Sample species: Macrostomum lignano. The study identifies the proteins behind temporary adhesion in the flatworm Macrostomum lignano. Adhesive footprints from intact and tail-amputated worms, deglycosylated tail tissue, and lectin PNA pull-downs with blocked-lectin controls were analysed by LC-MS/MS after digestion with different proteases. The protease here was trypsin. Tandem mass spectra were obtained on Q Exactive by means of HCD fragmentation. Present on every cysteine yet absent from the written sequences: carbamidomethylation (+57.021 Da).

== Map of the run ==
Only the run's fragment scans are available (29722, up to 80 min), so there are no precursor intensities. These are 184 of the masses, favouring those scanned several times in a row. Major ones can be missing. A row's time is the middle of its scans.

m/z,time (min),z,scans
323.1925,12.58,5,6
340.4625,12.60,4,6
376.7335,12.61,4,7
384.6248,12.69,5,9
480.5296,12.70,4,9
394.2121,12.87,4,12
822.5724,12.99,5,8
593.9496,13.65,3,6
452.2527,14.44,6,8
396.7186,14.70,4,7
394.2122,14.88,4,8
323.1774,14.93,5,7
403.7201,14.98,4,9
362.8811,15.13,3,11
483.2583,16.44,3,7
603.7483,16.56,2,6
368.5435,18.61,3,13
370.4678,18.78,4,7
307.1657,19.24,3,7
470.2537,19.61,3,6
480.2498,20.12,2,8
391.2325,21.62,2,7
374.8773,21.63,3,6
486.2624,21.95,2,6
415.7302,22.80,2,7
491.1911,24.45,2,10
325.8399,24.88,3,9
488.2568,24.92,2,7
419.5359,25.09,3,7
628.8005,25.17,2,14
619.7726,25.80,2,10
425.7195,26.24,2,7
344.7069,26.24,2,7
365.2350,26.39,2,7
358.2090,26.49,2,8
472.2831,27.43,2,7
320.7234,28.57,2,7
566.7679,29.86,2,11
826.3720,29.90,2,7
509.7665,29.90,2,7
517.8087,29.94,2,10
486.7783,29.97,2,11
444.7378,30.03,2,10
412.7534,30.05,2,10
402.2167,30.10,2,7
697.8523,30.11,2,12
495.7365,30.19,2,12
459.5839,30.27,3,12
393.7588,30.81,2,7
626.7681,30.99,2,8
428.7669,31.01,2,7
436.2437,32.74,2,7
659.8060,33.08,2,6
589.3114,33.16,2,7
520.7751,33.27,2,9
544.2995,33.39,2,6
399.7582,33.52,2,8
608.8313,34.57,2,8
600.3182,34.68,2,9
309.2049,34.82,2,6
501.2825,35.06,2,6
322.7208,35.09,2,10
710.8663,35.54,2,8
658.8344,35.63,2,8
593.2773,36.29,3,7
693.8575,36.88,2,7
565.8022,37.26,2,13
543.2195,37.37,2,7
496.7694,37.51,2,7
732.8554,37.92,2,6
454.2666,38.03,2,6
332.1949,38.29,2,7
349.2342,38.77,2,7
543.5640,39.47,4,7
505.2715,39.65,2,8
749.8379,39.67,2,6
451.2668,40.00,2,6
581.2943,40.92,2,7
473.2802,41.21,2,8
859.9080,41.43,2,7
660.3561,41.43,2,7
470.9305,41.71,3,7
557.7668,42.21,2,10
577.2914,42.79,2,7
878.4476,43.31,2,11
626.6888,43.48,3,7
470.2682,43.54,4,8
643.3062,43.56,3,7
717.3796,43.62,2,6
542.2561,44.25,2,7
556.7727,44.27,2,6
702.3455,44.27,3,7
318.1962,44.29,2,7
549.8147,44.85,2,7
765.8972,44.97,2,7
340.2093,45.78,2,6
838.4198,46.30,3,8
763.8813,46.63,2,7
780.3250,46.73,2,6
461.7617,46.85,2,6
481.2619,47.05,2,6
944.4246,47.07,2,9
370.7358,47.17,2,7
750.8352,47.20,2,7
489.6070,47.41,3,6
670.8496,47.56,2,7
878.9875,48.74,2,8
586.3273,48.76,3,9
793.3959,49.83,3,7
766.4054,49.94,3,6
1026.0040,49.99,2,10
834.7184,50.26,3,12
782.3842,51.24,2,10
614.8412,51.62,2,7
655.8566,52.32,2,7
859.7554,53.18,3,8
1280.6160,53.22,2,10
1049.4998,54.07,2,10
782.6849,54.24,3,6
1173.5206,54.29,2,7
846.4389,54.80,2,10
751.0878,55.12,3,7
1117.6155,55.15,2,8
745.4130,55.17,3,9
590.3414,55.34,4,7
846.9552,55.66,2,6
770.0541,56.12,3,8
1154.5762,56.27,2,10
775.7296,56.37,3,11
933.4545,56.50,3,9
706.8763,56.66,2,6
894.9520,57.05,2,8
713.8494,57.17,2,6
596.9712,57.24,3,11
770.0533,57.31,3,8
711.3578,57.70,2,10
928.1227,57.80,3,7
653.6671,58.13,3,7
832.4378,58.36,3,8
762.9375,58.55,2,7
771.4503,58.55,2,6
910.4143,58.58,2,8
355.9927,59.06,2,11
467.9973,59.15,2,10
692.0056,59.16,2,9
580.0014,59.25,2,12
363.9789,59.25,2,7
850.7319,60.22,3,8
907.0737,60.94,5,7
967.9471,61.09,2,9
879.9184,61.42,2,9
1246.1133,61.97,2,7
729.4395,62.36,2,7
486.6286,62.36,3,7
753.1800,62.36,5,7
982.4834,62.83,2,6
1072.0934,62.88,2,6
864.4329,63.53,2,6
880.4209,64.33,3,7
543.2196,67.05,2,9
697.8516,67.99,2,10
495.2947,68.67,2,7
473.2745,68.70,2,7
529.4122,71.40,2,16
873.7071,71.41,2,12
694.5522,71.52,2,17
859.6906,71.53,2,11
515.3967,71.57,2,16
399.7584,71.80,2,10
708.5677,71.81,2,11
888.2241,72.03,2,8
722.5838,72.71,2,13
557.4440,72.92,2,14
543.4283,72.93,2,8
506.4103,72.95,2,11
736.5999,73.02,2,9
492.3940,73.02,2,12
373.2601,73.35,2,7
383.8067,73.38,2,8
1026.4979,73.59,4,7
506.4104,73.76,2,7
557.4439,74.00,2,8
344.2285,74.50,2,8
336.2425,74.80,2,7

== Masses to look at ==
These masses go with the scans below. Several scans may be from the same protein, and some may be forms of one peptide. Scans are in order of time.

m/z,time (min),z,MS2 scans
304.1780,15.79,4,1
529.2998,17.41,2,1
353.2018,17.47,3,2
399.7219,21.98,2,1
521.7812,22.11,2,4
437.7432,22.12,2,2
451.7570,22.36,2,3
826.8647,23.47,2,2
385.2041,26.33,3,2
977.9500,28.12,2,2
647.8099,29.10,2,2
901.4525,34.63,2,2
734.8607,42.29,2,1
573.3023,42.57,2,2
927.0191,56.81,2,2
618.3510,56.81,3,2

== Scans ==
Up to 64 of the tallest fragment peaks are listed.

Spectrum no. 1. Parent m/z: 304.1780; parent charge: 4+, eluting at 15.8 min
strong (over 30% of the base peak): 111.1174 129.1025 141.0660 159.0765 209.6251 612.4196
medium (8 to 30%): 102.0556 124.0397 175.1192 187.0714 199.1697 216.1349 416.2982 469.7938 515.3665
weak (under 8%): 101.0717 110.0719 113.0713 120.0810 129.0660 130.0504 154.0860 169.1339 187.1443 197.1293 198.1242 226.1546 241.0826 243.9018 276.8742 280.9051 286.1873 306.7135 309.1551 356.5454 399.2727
Peaks accounted for:
y1	175.1192
y3	416.2982
y4	515.3665
y5	612.4196
y5++	306.7135
b2	129.0660
y2-NH3	286.1873
y3-NH3	399.2727
y8-H2O++	469.7938
a2	101.0717
Imm-E	102.0556
Assignment: AGEESKPVLKR
Posterior probability: 99%

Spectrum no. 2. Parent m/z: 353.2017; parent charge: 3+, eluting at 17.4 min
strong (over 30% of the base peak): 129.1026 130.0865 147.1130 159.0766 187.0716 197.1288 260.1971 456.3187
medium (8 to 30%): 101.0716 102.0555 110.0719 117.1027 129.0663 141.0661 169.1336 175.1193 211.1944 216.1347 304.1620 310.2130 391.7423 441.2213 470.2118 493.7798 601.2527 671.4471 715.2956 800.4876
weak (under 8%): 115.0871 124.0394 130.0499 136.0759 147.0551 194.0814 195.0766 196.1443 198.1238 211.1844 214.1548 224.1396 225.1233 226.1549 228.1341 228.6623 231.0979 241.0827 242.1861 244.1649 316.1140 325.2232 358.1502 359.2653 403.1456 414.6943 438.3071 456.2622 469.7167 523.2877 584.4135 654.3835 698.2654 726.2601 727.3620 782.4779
Compared with scan 1, the neutral mass is about 156.10 Da lighter. Shared peaks include that scan's b2. Moved by the same mass, divided by the ion's charge: scan 1's y3 to 260.1971 (y2 here), y4 to 359.2653 (y3 here), y5 to 456.3187 (y4 here), y5++ to 228.6623 (y4++ here).
Peaks accounted for:
y1	147.1130
y2	260.1971
y3	359.2653
y4	456.3187
y4++	228.6623
y5	584.4135
y6	671.4471
y7	800.4876
y9++	493.7798
b2	129.0663
y1-H2O	129.1026
y1-NH3	130.0865
y2-H2O	242.1861
y4-H2O	438.3071
y7-H2O	782.4779
y7-H2O++	391.7423
y8-H2O++	456.2622
a2	101.0716
internal PVL	310.2130
internal GEE	316.1140
internal KPV	325.2232
internal GEES	403.1456
Imm-E	102.0555
Assignment: AGEESKPVLK
Posterior probability: 99%

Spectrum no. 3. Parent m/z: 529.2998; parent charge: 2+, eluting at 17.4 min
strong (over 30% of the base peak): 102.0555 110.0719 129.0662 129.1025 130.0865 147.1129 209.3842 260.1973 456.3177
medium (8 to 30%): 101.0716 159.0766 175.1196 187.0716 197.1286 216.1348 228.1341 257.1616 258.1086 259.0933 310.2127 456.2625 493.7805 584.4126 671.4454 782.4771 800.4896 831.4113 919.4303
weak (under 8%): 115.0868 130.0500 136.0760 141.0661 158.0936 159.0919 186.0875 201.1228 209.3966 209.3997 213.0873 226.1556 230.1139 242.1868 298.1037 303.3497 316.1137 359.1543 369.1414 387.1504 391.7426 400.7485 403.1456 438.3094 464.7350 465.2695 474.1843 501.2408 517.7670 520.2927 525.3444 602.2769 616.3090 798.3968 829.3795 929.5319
Same neutral mass as scan 2, at another charge and at about the same time. Recurring here: scan 2's b2, y1, y2, y4, y5, y6, y7 and y9++.
Peaks accounted for:
y1	147.1129
y2	260.1973
y4	456.3177
y5	584.4126
y6	671.4454
y7	800.4896
y7++	400.7485
y8	929.5319
y8++	465.2695
y9++	493.7805
b2	129.0662
b3	258.1086
b4	387.1504
b5	474.1843
b6	602.2769
b8	798.3968
y1-H2O	129.1025
y1-NH3	130.0865
y2-H2O	242.1868
y4-H2O	438.3094
y7-H2O	782.4771
y7-H2O++	391.7426
y8-H2O++	456.2625
b4-H2O	369.1414
a2	101.0716
a3	230.1139
a4	359.1543
precursor-H2O++	520.2927
internal GE-CO	159.0766
internal GE	187.0716
internal PV	197.1286
internal SK	216.1348
internal KP	226.1556
internal EE	259.0933
internal GEE-H2O	298.1037
internal PVL	310.2127
internal GEE	316.1137
internal GEES	403.1456
Imm-E	102.0555
Assignment: AGEESKPVLK
Posterior probability: 99%

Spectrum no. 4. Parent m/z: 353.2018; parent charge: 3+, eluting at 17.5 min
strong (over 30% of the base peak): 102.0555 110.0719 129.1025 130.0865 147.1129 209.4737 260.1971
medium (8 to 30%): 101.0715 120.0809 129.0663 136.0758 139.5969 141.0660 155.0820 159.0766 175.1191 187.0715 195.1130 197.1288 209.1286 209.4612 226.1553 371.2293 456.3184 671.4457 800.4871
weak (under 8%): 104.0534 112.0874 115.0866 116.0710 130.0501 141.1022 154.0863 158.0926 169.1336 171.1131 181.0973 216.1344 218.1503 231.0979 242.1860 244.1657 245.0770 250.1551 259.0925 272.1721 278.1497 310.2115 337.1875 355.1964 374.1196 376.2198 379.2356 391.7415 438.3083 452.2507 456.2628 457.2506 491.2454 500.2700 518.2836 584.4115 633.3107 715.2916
The same precursor as scan 2 and at about the same time. Recurring here: scan 2's b2, y1, y2, y4, y5, y6 and y7.
Peaks accounted for:
y1	147.1129
y2	260.1971
y4	456.3184
y5	584.4115
y6	671.4457
y7	800.4871
b2	129.0663
y1-H2O	129.1025
y1-NH3	130.0865
y2-H2O	242.1860
y4-H2O	438.3083
y7-H2O++	391.7415
y8-H2O++	456.2628
a2	101.0715
internal PVL	310.2115
Imm-E	102.0555
Assignment: AGEESKPVLK
Posterior probability: 99%

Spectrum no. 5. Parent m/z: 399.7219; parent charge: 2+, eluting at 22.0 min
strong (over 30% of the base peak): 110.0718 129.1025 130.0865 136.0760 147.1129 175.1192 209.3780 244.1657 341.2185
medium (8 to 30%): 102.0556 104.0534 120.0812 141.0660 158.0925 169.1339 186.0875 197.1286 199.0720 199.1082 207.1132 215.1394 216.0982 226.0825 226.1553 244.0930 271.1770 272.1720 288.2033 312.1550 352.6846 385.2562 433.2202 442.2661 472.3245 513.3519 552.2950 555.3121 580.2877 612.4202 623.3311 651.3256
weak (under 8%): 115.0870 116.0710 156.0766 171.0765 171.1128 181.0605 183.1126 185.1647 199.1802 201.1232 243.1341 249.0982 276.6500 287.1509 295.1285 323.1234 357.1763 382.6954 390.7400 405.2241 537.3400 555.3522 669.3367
Peaks accounted for:
y1	147.1129
y2	244.1657
y3	341.2185
y4	442.2661
y5	555.3522
b2	244.0930
b3	357.1763
y1-H2O	129.1025
y1-NH3	130.0865
y2-H2O	226.1553
y5-H2O	537.3400
b2-H2O	226.0825
a2	216.0982
Imm-E	102.0556
Assignment: NELTPPK
Posterior probability: 99%

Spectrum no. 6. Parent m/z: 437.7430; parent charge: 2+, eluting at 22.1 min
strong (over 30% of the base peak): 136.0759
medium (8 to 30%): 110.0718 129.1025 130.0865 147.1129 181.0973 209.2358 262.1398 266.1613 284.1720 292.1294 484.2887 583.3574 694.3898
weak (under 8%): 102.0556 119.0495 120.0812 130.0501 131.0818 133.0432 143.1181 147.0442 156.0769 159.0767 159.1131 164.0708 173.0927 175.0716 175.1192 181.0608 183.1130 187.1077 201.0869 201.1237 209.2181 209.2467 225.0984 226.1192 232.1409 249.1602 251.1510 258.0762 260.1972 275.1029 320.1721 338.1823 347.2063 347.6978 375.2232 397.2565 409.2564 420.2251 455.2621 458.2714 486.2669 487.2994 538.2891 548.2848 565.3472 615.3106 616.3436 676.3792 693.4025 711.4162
Peaks accounted for:
y1	147.1129
y2	284.1720
y3	397.2565
y4	484.2887
y5	583.3574
y6	711.4162
b2	292.1294
y1-H2O	129.1025
y1-NH3	130.0865
y2-H2O	266.1613
y5-H2O	565.3472
y6-H2O	693.4025
y6-NH3	694.3898
y6-H2O++	347.2063
y6-NH3++	347.6978
b2-NH3	275.1029
internal VS-CO	159.1131
internal SI-H2O	183.1130
internal VS	187.1077
internal SI	201.1237
internal IH	251.1510
internal SIH-H2O	320.1721
internal SIH	338.1823
Imm-H	110.0718
Imm-Y	136.0759
Assignment: YQVSIHK
Posterior probability: 99%

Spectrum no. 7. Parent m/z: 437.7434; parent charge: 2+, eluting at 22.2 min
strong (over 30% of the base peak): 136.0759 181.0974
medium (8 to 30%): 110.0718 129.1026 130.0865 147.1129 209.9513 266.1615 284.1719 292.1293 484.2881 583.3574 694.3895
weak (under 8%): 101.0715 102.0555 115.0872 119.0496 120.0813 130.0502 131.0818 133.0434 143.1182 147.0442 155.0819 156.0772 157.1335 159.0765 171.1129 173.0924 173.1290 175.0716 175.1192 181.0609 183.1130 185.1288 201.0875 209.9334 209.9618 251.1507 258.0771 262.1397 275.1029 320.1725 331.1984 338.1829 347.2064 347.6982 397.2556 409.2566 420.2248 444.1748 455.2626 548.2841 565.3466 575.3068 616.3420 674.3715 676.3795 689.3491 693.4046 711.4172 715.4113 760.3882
Same precursor as scan 6 and at about the same time. The peaks in common include that scan's b2, y1, y2, y3, y4, y5 and y6.
Peaks accounted for:
y1	147.1129
y2	284.1719
y3	397.2556
y4	484.2881
y5	583.3574
y6	711.4172
b2	292.1293
y1-H2O	129.1026
y1-NH3	130.0865
y2-H2O	266.1615
y5-H2O	565.3466
y6-H2O	693.4046
y6-NH3	694.3895
y6-H2O++	347.2064
y6-NH3++	347.6982
b2-NH3	275.1029
internal IH	251.1507
internal SIH-H2O	320.1725
internal SIH	338.1829
Imm-Q	101.0715
Imm-H	110.0718
Imm-Y	136.0759
Assignment: YQVSIHK
Posterior probability: 99%

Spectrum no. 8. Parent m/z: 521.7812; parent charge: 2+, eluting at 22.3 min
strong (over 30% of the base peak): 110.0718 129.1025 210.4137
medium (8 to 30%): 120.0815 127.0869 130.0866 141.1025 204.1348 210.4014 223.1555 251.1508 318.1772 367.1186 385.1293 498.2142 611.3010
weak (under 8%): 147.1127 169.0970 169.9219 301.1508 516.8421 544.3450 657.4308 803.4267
Peaks accounted for:
y1	147.1127
y2	204.1348
y3	318.1772
y5	544.3450
y6	657.4308
b3	385.1293
b4	498.2142
b5	611.3010
y1-H2O	129.1025
y1-NH3	130.0866
y3-NH3	301.1508
b3-H2O	367.1186
internal HI-CO	223.1555
internal HI	251.1508
Imm-H	110.0718
Assignment: CSHILINGK picked at isotope +1
Posterior probability: 99%

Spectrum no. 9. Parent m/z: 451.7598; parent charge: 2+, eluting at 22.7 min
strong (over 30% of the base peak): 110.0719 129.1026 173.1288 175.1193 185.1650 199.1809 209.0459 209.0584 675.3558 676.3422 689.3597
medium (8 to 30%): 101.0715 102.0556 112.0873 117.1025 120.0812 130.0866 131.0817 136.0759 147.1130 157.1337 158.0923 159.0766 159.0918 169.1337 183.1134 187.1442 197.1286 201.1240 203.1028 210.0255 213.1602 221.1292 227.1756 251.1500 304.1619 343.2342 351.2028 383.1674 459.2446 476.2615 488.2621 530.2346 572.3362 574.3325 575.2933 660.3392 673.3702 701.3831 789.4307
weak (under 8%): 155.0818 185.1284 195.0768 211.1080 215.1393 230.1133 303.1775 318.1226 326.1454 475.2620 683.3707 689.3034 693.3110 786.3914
Peaks accounted for:
y1	147.1130
y3	351.2028
y4	488.2621
y5	575.2933
y6	676.3422
y7	789.4307
b2	227.1756
y1-H2O	129.1026
y1-NH3	130.0866
a2	199.1809
internal TSH	326.1454
internal TSHG	383.1674
Imm-H	110.0719
Imm-F	120.0812
Assignment: IITSHGFK
Posterior probability: 99%

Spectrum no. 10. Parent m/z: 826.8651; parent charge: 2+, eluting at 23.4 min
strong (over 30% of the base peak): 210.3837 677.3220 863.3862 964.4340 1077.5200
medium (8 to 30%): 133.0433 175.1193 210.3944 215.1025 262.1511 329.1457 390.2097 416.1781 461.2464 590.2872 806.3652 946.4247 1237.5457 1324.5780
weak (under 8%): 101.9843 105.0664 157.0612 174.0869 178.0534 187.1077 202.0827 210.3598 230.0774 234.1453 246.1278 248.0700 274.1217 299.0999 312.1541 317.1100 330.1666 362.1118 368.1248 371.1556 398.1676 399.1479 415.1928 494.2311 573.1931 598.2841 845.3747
Peaks accounted for:
y1	175.1193
y2	262.1511
y3	390.2097
y4	461.2464
y5	590.2872
y6	677.3220
y7	806.3652
y8	863.3862
y9	964.4340
y10	1077.5200
y11	1237.5457
y12	1324.5780
b2	215.1025
b3	329.1457
b4	416.1781
y8-H2O	845.3747
y9-H2O	946.4247
b4-H2O	398.1676
b4-NH3	399.1479
a2	187.1077
internal NS-CO	174.0869
internal NS	202.0827
internal DN	230.0774
internal CL-CO	246.1278
internal SC	248.0700
internal CL	274.1217
internal DNS-H2O	299.0999
internal DNS	317.1100
internal NSC	362.1118
Imm-C(cam)	133.0433
Assignment: VDNSCLTGESEAQSR
Posterior probability: 99%

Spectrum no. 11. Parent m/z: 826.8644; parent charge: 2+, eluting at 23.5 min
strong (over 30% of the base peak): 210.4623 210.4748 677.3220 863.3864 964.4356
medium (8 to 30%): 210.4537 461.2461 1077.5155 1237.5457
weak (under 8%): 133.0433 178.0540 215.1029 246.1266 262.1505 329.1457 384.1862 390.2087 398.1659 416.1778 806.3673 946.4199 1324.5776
The same precursor as scan 10 and at about the same time. Recurring here: scan 10's y4, y6, y7, y8, y9, y10, y11 and y12.
Peaks accounted for:
y2	262.1505
y3	390.2087
y4	461.2461
y6	677.3220
y7	806.3673
y8	863.3864
y9	964.4356
y10	1077.5155
y11	1237.5457
y12	1324.5776
b2	215.1029
b3	329.1457
b4	416.1778
y9-H2O	946.4199
b4-H2O	398.1659
Imm-C(cam)	133.0433
Assignment: VDNSCLTGESEAQSR
Posterior probability: 99%

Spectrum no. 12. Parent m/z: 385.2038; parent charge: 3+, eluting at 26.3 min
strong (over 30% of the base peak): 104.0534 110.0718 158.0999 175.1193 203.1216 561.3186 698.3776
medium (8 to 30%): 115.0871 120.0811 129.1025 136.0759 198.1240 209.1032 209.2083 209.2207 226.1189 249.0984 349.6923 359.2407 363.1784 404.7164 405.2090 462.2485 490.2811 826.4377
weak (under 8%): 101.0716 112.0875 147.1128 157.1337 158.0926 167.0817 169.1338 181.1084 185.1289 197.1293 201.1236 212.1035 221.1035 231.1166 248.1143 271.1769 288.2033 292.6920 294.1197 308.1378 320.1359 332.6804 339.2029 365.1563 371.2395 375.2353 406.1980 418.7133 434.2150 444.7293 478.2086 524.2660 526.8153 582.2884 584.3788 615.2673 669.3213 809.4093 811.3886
Peaks accounted for:
y1	175.1193
y2	288.2033
y3	359.2407
y4	490.2811
y5	561.3186
y6	698.3776
y6++	349.6923
y7	826.4377
y8++	462.2485
b2	231.1166
y1-NH3	158.0926
y2-NH3	271.1769
y7-NH3	809.4093
y7-NH3++	405.2090
a2	203.1216
internal AL-CO	157.1337
internal VP-CO	169.1338
internal HA-CO	181.1084
internal AL	185.1289
internal VP	197.1293
internal PQ-CO	198.1240
internal HA	209.1032
internal PQ	226.1189
internal PQH	363.1784
internal PQHA	434.2150
Imm-Q	101.0716
Imm-M	104.0534
Imm-H	110.0718
Imm-R-NH3	112.0875
Assignment: MVPQHAMALR
Posterior probability: 99%

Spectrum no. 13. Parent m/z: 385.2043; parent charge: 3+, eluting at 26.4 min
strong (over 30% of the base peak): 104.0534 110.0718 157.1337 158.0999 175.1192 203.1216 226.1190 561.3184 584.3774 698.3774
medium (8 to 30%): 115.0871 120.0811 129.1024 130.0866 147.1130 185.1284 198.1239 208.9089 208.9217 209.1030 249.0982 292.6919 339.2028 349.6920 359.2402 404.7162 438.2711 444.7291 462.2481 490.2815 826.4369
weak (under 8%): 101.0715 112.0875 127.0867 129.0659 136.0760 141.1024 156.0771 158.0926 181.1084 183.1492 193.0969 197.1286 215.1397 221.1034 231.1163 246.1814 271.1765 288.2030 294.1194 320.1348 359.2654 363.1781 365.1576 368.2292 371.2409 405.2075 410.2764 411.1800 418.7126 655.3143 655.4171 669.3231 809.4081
Same precursor as scan 12 and at about the same time. The peaks in common include scan 12's y2, y3, y4, y5, y6, y6++, y7 and y8++.
Peaks accounted for:
y1	175.1192
y2	288.2030
y3	359.2402
y4	490.2815
y5	561.3184
y6	698.3774
y6++	349.6920
y7	826.4369
y8++	462.2481
b2	231.1163
y1-NH3	158.0926
y2-NH3	271.1765
y7-NH3	809.4081
y7-NH3++	405.2075
a2	203.1216
internal AL-CO	157.1337
internal HA-CO	181.1084
internal AL	185.1284
internal VP	197.1286
internal PQ-CO	198.1239
internal HA	209.1030
internal PQ	226.1190
internal PQH	363.1781
internal HAMA	411.1800
Imm-Q	101.0715
Imm-M	104.0534
Imm-H	110.0718
Imm-R-NH3	112.0875
Assignment: MVPQHAMALR
Posterior probability: 99%

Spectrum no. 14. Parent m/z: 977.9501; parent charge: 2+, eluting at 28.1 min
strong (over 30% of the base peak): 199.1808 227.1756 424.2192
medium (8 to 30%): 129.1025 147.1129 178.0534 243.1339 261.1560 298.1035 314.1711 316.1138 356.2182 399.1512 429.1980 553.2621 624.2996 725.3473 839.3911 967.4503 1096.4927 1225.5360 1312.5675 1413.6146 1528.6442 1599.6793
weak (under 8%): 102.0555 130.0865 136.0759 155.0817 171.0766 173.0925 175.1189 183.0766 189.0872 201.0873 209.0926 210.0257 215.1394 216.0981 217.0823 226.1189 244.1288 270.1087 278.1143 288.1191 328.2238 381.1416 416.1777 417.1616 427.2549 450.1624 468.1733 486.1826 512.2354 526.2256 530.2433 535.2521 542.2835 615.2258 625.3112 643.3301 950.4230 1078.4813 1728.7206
Peaks accounted for:
y1	147.1129
y2	261.1560
y3	424.2192
y4	553.2621
y5	624.2996
y6	725.3473
y7	839.3911
y8	967.4503
y9	1096.4927
y10	1225.5360
y11	1312.5675
y12	1413.6146
y13	1528.6442
y14	1599.6793
y15	1728.7206
b2	227.1756
b3	356.2182
b4	427.2549
b5	542.2835
b6	643.3301
y1-H2O	129.1025
y1-NH3	130.0865
y2-NH3	244.1288
y4-H2O	535.2521
y8-NH3	950.4230
y9-H2O	1078.4813
a2	199.1808
a3	328.2238
internal TA-H2O	155.0817
internal TS-H2O	171.0766
internal TA	173.0925
internal EA-H2O	183.0766
internal TS	189.0872
internal EA	201.0873
internal LE-CO	215.1394
internal NT	216.0981
internal DT	217.0823
internal LE	243.1339
internal ADT-H2O	270.1087
internal YN	278.1143
internal ADT	288.1191
internal EAD-H2O	298.1035
internal LEA	314.1711
internal EAD	316.1138
internal NTAE	416.1777
internal EADT	417.1616
internal LEAD	429.1980
Imm-E	102.0555
Imm-Y	136.0759
Assignment: ILEADTSEEQNTAEYNK
Posterior probability: 99%

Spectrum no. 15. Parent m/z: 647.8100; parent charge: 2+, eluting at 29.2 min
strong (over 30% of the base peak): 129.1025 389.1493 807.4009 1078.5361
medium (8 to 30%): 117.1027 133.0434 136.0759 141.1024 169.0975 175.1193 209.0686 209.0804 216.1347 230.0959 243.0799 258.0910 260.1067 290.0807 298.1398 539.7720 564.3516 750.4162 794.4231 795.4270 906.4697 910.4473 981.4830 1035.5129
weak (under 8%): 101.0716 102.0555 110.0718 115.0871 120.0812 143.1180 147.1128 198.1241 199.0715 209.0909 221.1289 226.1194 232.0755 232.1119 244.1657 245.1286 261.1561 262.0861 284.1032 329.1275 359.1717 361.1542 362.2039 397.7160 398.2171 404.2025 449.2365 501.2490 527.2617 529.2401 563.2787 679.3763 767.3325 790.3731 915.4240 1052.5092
Peaks accounted for:
y1	147.1128
y2	261.1561
y3	362.2039
y4	449.2365
y5	563.2787
y7	807.4009
y7++	404.2025
y8	906.4697
y9	1035.5129
b2	260.1067
b3	389.1493
y1-H2O	129.1025
y7-NH3	790.3731
a2	232.1119
a3	361.1542
internal PFN	359.1717
Imm-E	102.0555
Imm-F	120.0812
Imm-C(cam)	133.0434
Assignment: VCEVPFNSTNK
Posterior probability: 99%

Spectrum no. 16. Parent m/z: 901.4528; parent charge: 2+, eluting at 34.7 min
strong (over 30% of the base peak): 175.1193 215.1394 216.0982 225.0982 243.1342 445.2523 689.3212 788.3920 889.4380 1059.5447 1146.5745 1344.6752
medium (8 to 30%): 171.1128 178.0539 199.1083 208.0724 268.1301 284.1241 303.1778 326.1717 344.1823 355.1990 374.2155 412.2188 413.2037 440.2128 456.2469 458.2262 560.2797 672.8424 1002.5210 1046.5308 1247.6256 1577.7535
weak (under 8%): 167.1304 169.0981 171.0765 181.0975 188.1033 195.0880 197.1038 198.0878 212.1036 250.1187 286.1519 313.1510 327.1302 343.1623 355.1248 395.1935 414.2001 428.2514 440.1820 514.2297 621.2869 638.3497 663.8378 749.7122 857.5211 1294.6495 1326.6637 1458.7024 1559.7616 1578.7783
Peaks accounted for:
y1	175.1193
y2	303.1778
y3	374.2155
y4	445.2523
y5	560.2797
y6	689.3212
y7	788.3920
y8	889.4380
y9	1002.5210
y10	1059.5447
y11	1146.5745
y12	1247.6256
y13	1344.6752
y13++	672.8424
y15	1559.7616
b2	243.1342
b3	344.1823
b4	458.2262
y2-NH3	286.1519
y13-H2O	1326.6637
y13-H2O++	663.8378
b3-H2O	326.1717
b4-H2O	440.2128
a2	215.1394
internal GL	171.1128
internal PT-H2O	181.0975
internal TN-CO	188.1033
internal TN-H2O	198.0878
internal PT	199.1083
internal NP	212.1036
internal TN	216.0982
internal TNP	313.1510
internal PTSG	343.1623
internal TNPT	414.2001
internal PTSGL	456.2469
Assignment: LETNPTSGLTVEDAAQR
Posterior probability: 99%

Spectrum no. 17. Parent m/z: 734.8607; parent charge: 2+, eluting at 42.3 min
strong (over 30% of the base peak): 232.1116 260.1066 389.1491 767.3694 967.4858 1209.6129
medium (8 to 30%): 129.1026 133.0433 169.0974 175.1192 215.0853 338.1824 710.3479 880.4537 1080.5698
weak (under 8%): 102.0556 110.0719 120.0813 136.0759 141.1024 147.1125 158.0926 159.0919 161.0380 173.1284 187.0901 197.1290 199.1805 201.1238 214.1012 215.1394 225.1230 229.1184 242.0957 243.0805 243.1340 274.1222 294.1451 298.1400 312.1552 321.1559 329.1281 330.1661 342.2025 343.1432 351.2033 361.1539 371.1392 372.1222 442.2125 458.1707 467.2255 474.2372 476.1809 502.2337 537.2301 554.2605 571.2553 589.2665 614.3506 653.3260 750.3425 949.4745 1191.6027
Peaks accounted for:
y1	175.1192
y2	338.1824
y3	467.2255
y4	554.2605
y5	653.3260
y6	710.3479
y7	767.3694
y8	880.4537
y9	967.4858
y10	1080.5698
y11	1209.6129
b2	260.1066
b3	389.1491
b4	502.2337
b5	589.2665
y1-NH3	158.0926
y2-NH3	321.1559
y4-NH3	537.2301
y7-NH3	750.3425
y9-H2O	949.4745
y11-H2O	1191.6027
b2-H2O	242.0957
b3-H2O	371.1392
b5-H2O	571.2553
a1	133.0433
a2	232.1116
a3	361.1539
a4	474.2372
internal LS-CO	173.1284
internal LS	201.1238
internal EL-CO	215.1394
internal EL-H2O	225.1230
internal VE	229.1184
internal EL	243.1340
internal ELS-H2O	312.1552
internal ELS	330.1661
internal VEL	342.2025
Imm-E	102.0556
Imm-Y	136.0759
Assignment: CVELSIGGVSEYR
Posterior probability: 99%

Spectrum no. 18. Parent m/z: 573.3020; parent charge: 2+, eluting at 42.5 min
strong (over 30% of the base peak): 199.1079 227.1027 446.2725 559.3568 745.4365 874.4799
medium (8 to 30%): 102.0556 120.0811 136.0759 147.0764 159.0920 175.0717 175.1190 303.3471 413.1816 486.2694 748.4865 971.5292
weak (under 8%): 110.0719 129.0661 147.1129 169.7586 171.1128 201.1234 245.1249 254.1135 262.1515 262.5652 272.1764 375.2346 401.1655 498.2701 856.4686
Peaks accounted for:
y1	175.1190
y2	262.1515
y3	375.2346
y4	446.2725
y5	559.3568
y6	745.4365
y7	874.4799
y8	971.5292
y8++	486.2694
b2	175.0717
b4	401.1655
y2-NH3	245.1249
y7-H2O	856.4686
b3-H2O	254.1135
a2	147.0764
internal PE-CO	199.1079
internal LS	201.1234
internal PE	227.1027
internal PEW	413.1816
Imm-E	102.0556
Imm-W	159.0920
Assignment: SSPEWIALSR
Posterior probability: 99%

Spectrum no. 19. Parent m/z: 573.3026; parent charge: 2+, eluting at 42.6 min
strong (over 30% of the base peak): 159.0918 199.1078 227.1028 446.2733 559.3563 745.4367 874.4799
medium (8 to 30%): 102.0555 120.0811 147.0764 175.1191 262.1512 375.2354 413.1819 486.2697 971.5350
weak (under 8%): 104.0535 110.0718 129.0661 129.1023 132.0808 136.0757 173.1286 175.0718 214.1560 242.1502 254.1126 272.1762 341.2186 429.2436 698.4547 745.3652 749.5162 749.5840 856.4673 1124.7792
Same precursor as scan 18 and at about the same time. Shared peaks include scan 18's y2, y3, y4, y5, y6, y7, y8 and y8++.
Peaks accounted for:
y1	175.1191
y2	262.1512
y3	375.2354
y4	446.2733
y5	559.3563
y6	745.4367
y7	874.4799
y8	971.5350
y8++	486.2697
b2	175.0718
y4-NH3	429.2436
y7-H2O	856.4673
b3-H2O	254.1126
a2	147.0764
internal PE-CO	199.1078
internal PE	227.1028
internal PEW	413.1819
Imm-E	102.0555
Imm-W	159.0918
Assignment: SSPEWIALSR
Posterior probability: 99%

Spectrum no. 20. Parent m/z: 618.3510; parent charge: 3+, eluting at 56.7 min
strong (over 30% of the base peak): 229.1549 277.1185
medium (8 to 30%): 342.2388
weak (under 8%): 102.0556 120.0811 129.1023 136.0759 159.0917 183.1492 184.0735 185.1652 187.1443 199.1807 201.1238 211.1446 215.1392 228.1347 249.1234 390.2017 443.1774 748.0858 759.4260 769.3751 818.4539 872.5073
Peaks accounted for:
y7	759.4260
y8	872.5073
b2	228.1347
b7	769.3751
y1-H2O	129.1023
y2-NH3	229.1549
internal PSEE	443.1774
Imm-E	102.0556
Assignment: LNVPSEELVIGDIVEVK
Posterior probability: 90%

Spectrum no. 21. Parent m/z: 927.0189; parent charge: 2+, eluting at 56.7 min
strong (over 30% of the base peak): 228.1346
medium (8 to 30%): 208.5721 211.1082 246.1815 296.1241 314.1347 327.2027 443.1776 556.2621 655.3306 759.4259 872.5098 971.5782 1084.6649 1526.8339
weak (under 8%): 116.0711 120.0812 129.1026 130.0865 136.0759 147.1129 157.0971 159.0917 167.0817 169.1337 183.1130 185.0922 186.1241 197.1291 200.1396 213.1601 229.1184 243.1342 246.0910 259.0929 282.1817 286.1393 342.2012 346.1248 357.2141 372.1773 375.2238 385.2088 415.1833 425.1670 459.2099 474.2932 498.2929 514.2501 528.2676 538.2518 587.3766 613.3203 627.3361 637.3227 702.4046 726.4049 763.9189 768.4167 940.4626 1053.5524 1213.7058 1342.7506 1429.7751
Same neutral mass as scan 20, at another charge and at about the same time. Shared peaks include that scan's b2, y7 and y8.
Peaks accounted for:
y1	147.1129
y2	246.1815
y3	375.2238
y4	474.2932
y5	587.3766
y6	702.4046
y7	759.4259
y8	872.5098
y9	971.5782
y10	1084.6649
y11	1213.7058
y12	1342.7506
y13	1429.7751
y14	1526.8339
y14++	763.9189
b2	228.1346
b3	327.2027
y1-H2O	129.1026
y1-NH3	130.0865
y3-H2O	357.2141
b2-NH3	211.1082
a2	200.1396
internal PS-CO	157.0971
internal PS-H2O	167.0817
internal VP-CO	169.1337
internal PS	185.0922
internal VP	197.1291
internal LV	213.1601
internal DI	229.1184
internal EL	243.1342
internal EE	259.0929
internal IGD	286.1393
internal PSE-H2O	296.1241
internal PSE	314.1347
internal ELV	342.2012
internal SEE	346.1248
internal EEL	372.1773
internal VIGD	385.2088
internal PSEE	443.1776
internal SEEL	459.2099
internal PSEEL	556.2621
internal PSEELV	655.3306
Assignment: LNVPSEELVIGDIVEVK
Posterior probability: 99%

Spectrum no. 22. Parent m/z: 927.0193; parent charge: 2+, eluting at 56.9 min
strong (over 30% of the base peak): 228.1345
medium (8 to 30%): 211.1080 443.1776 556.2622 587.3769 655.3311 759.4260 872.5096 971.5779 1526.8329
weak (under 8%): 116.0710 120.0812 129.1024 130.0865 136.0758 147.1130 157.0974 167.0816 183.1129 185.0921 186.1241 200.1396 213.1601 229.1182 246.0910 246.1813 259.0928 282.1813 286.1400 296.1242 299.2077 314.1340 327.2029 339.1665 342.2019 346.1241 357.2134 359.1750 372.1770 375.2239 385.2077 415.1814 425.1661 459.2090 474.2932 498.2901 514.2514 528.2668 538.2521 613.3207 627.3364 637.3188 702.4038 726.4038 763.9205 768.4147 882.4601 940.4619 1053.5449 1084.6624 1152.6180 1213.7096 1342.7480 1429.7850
Same precursor as scan 21 and at about the same time. Shared peaks include scan 21's y8, y9, y10, y11, y12, y13, y14 and y14++.
Peaks accounted for:
y1	147.1130
y2	246.1813
y3	375.2239
y4	474.2932
y5	587.3769
y6	702.4038
y7	759.4260
y8	872.5096
y9	971.5779
y10	1084.6624
y11	1213.7096
y12	1342.7480
y13	1429.7850
y14	1526.8329
y14++	763.9205
b2	228.1345
b3	327.2029
b8	882.4601
y1-H2O	129.1024
y1-NH3	130.0865
y3-H2O	357.2134
b2-NH3	211.1080
a2	200.1396
a3	299.2077
internal PS-CO	157.0974
internal PS-H2O	167.0816
internal PS	185.0921
internal LV	213.1601
internal DI	229.1182
internal EE	259.0928
internal IGD	286.1400
internal PSE-H2O	296.1242
internal PSE	314.1340
internal ELV	342.2019
internal SEE	346.1241
internal EEL	372.1770
internal VIGD	385.2077
internal PSEE	443.1776
internal SEEL	459.2090
internal PSEEL	556.2622
internal PSEELV	655.3311
Assignment: LNVPSEELVIGDIVEVK
Posterior probability: 99%

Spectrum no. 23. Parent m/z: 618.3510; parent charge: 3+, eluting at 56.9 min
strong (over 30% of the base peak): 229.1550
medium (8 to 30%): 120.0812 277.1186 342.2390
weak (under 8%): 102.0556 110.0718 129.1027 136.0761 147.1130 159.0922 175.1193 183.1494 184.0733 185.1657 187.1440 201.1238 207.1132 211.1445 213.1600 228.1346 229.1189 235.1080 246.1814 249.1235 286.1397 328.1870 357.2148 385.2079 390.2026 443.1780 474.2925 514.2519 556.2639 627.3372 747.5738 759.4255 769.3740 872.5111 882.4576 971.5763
Same precursor as scan 20 and at about the same time. Recurring here: scan 20's b2, b7, y7 and y8.
Peaks accounted for:
y1	147.1130
y2	246.1814
y4	474.2925
y7	759.4255
y8	872.5111
y9	971.5763
b2	228.1346
b7	769.3740
b8	882.4576
y1-H2O	129.1027
y2-NH3	229.1550
y3-H2O	357.2148
internal LV-CO	185.1657
internal DI-CO	201.1238
internal LV	213.1600
internal DI	229.1189
internal IGD	286.1397
internal DIV	328.1870
internal VIGD	385.2079
internal PSEE	443.1780
internal PSEEL	556.2639
Imm-E	102.0556
Assignment: LNVPSEELVIGDIVEVK
Posterior probability: 99%

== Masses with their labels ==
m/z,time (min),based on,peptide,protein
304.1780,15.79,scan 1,AGEESKPVLKR,Sodium/potassium-transporting ATPase subunit alpha (A0A267GWX4)
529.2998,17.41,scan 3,AGEESKPVLK,Sodium/potassium-transporting ATPase subunit alpha (A0A267GWX4)
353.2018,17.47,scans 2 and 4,AGEESKPVLK,Sodium/potassium-transporting ATPase subunit alpha (A0A267GWX4)
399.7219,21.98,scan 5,NELTPPK,Sodium/potassium-transporting ATPase subunit alpha (A0A267GWX4)
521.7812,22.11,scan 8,CSHILINGK picked at isotope +1,Sodium/potassium-transporting ATPase subunit alpha (A0A267GWX4)
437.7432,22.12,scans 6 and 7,YQVSIHK,Sodium/potassium-transporting ATPase subunit alpha (A0A267GWX4)
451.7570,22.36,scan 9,IITSHGFK,Sodium/potassium-transporting ATPase subunit alpha (A0A267GWX4)
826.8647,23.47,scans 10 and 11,VDNSCLTGESEAQSR,Sodium/potassium-transporting ATPase subunit alpha (A0A267GWX4)
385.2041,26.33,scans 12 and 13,MVPQHAMALR,Sodium/potassium-transporting ATPase subunit alpha (A0A267GWX4)
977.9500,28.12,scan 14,ILEADTSEEQNTAEYNK,Sodium/potassium-transporting ATPase subunit alpha (A0A267GWX4)
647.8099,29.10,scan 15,VCEVPFNSTNK,Sodium/potassium-transporting ATPase subunit alpha (A0A267GWX4)
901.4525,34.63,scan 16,LETNPTSGLTVEDAAQR,Sodium/potassium-transporting ATPase subunit alpha (A0A267GWX4)
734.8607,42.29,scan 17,CVELSIGGVSEYR,Sodium/potassium-transporting ATPase subunit alpha (A0A267GWX4)
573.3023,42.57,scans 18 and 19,SSPEWIALSR,Sodium/potassium-transporting ATPase subunit alpha (A0A267GWX4)
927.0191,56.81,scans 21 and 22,LNVPSEELVIGDIVEVK,Sodium/potassium-transporting ATPase subunit alpha (A0A267GWX4)
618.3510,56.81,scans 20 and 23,LNVPSEELVIGDIVEVK,Sodium/potassium-transporting ATPase subunit alpha (A0A267GWX4)

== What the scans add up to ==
- Scans 1, 2, 3, 4, 5, 6, 7, 8, 9, 10, 11, 12, 13, 14, 15, 16, 17, 18, 19, 20, 21, 22 and 23: 14 peptides of Sodium/potassium-transporting ATPase subunit alpha (BOX15_Mlig021528g1, A0A267GWX4). These scans cover residues 39-55, 62-68, 148-157, 162-178, 189-211, 381-407, 419-429, 443-455, 461-478 and 501-509 of its 1007 residues.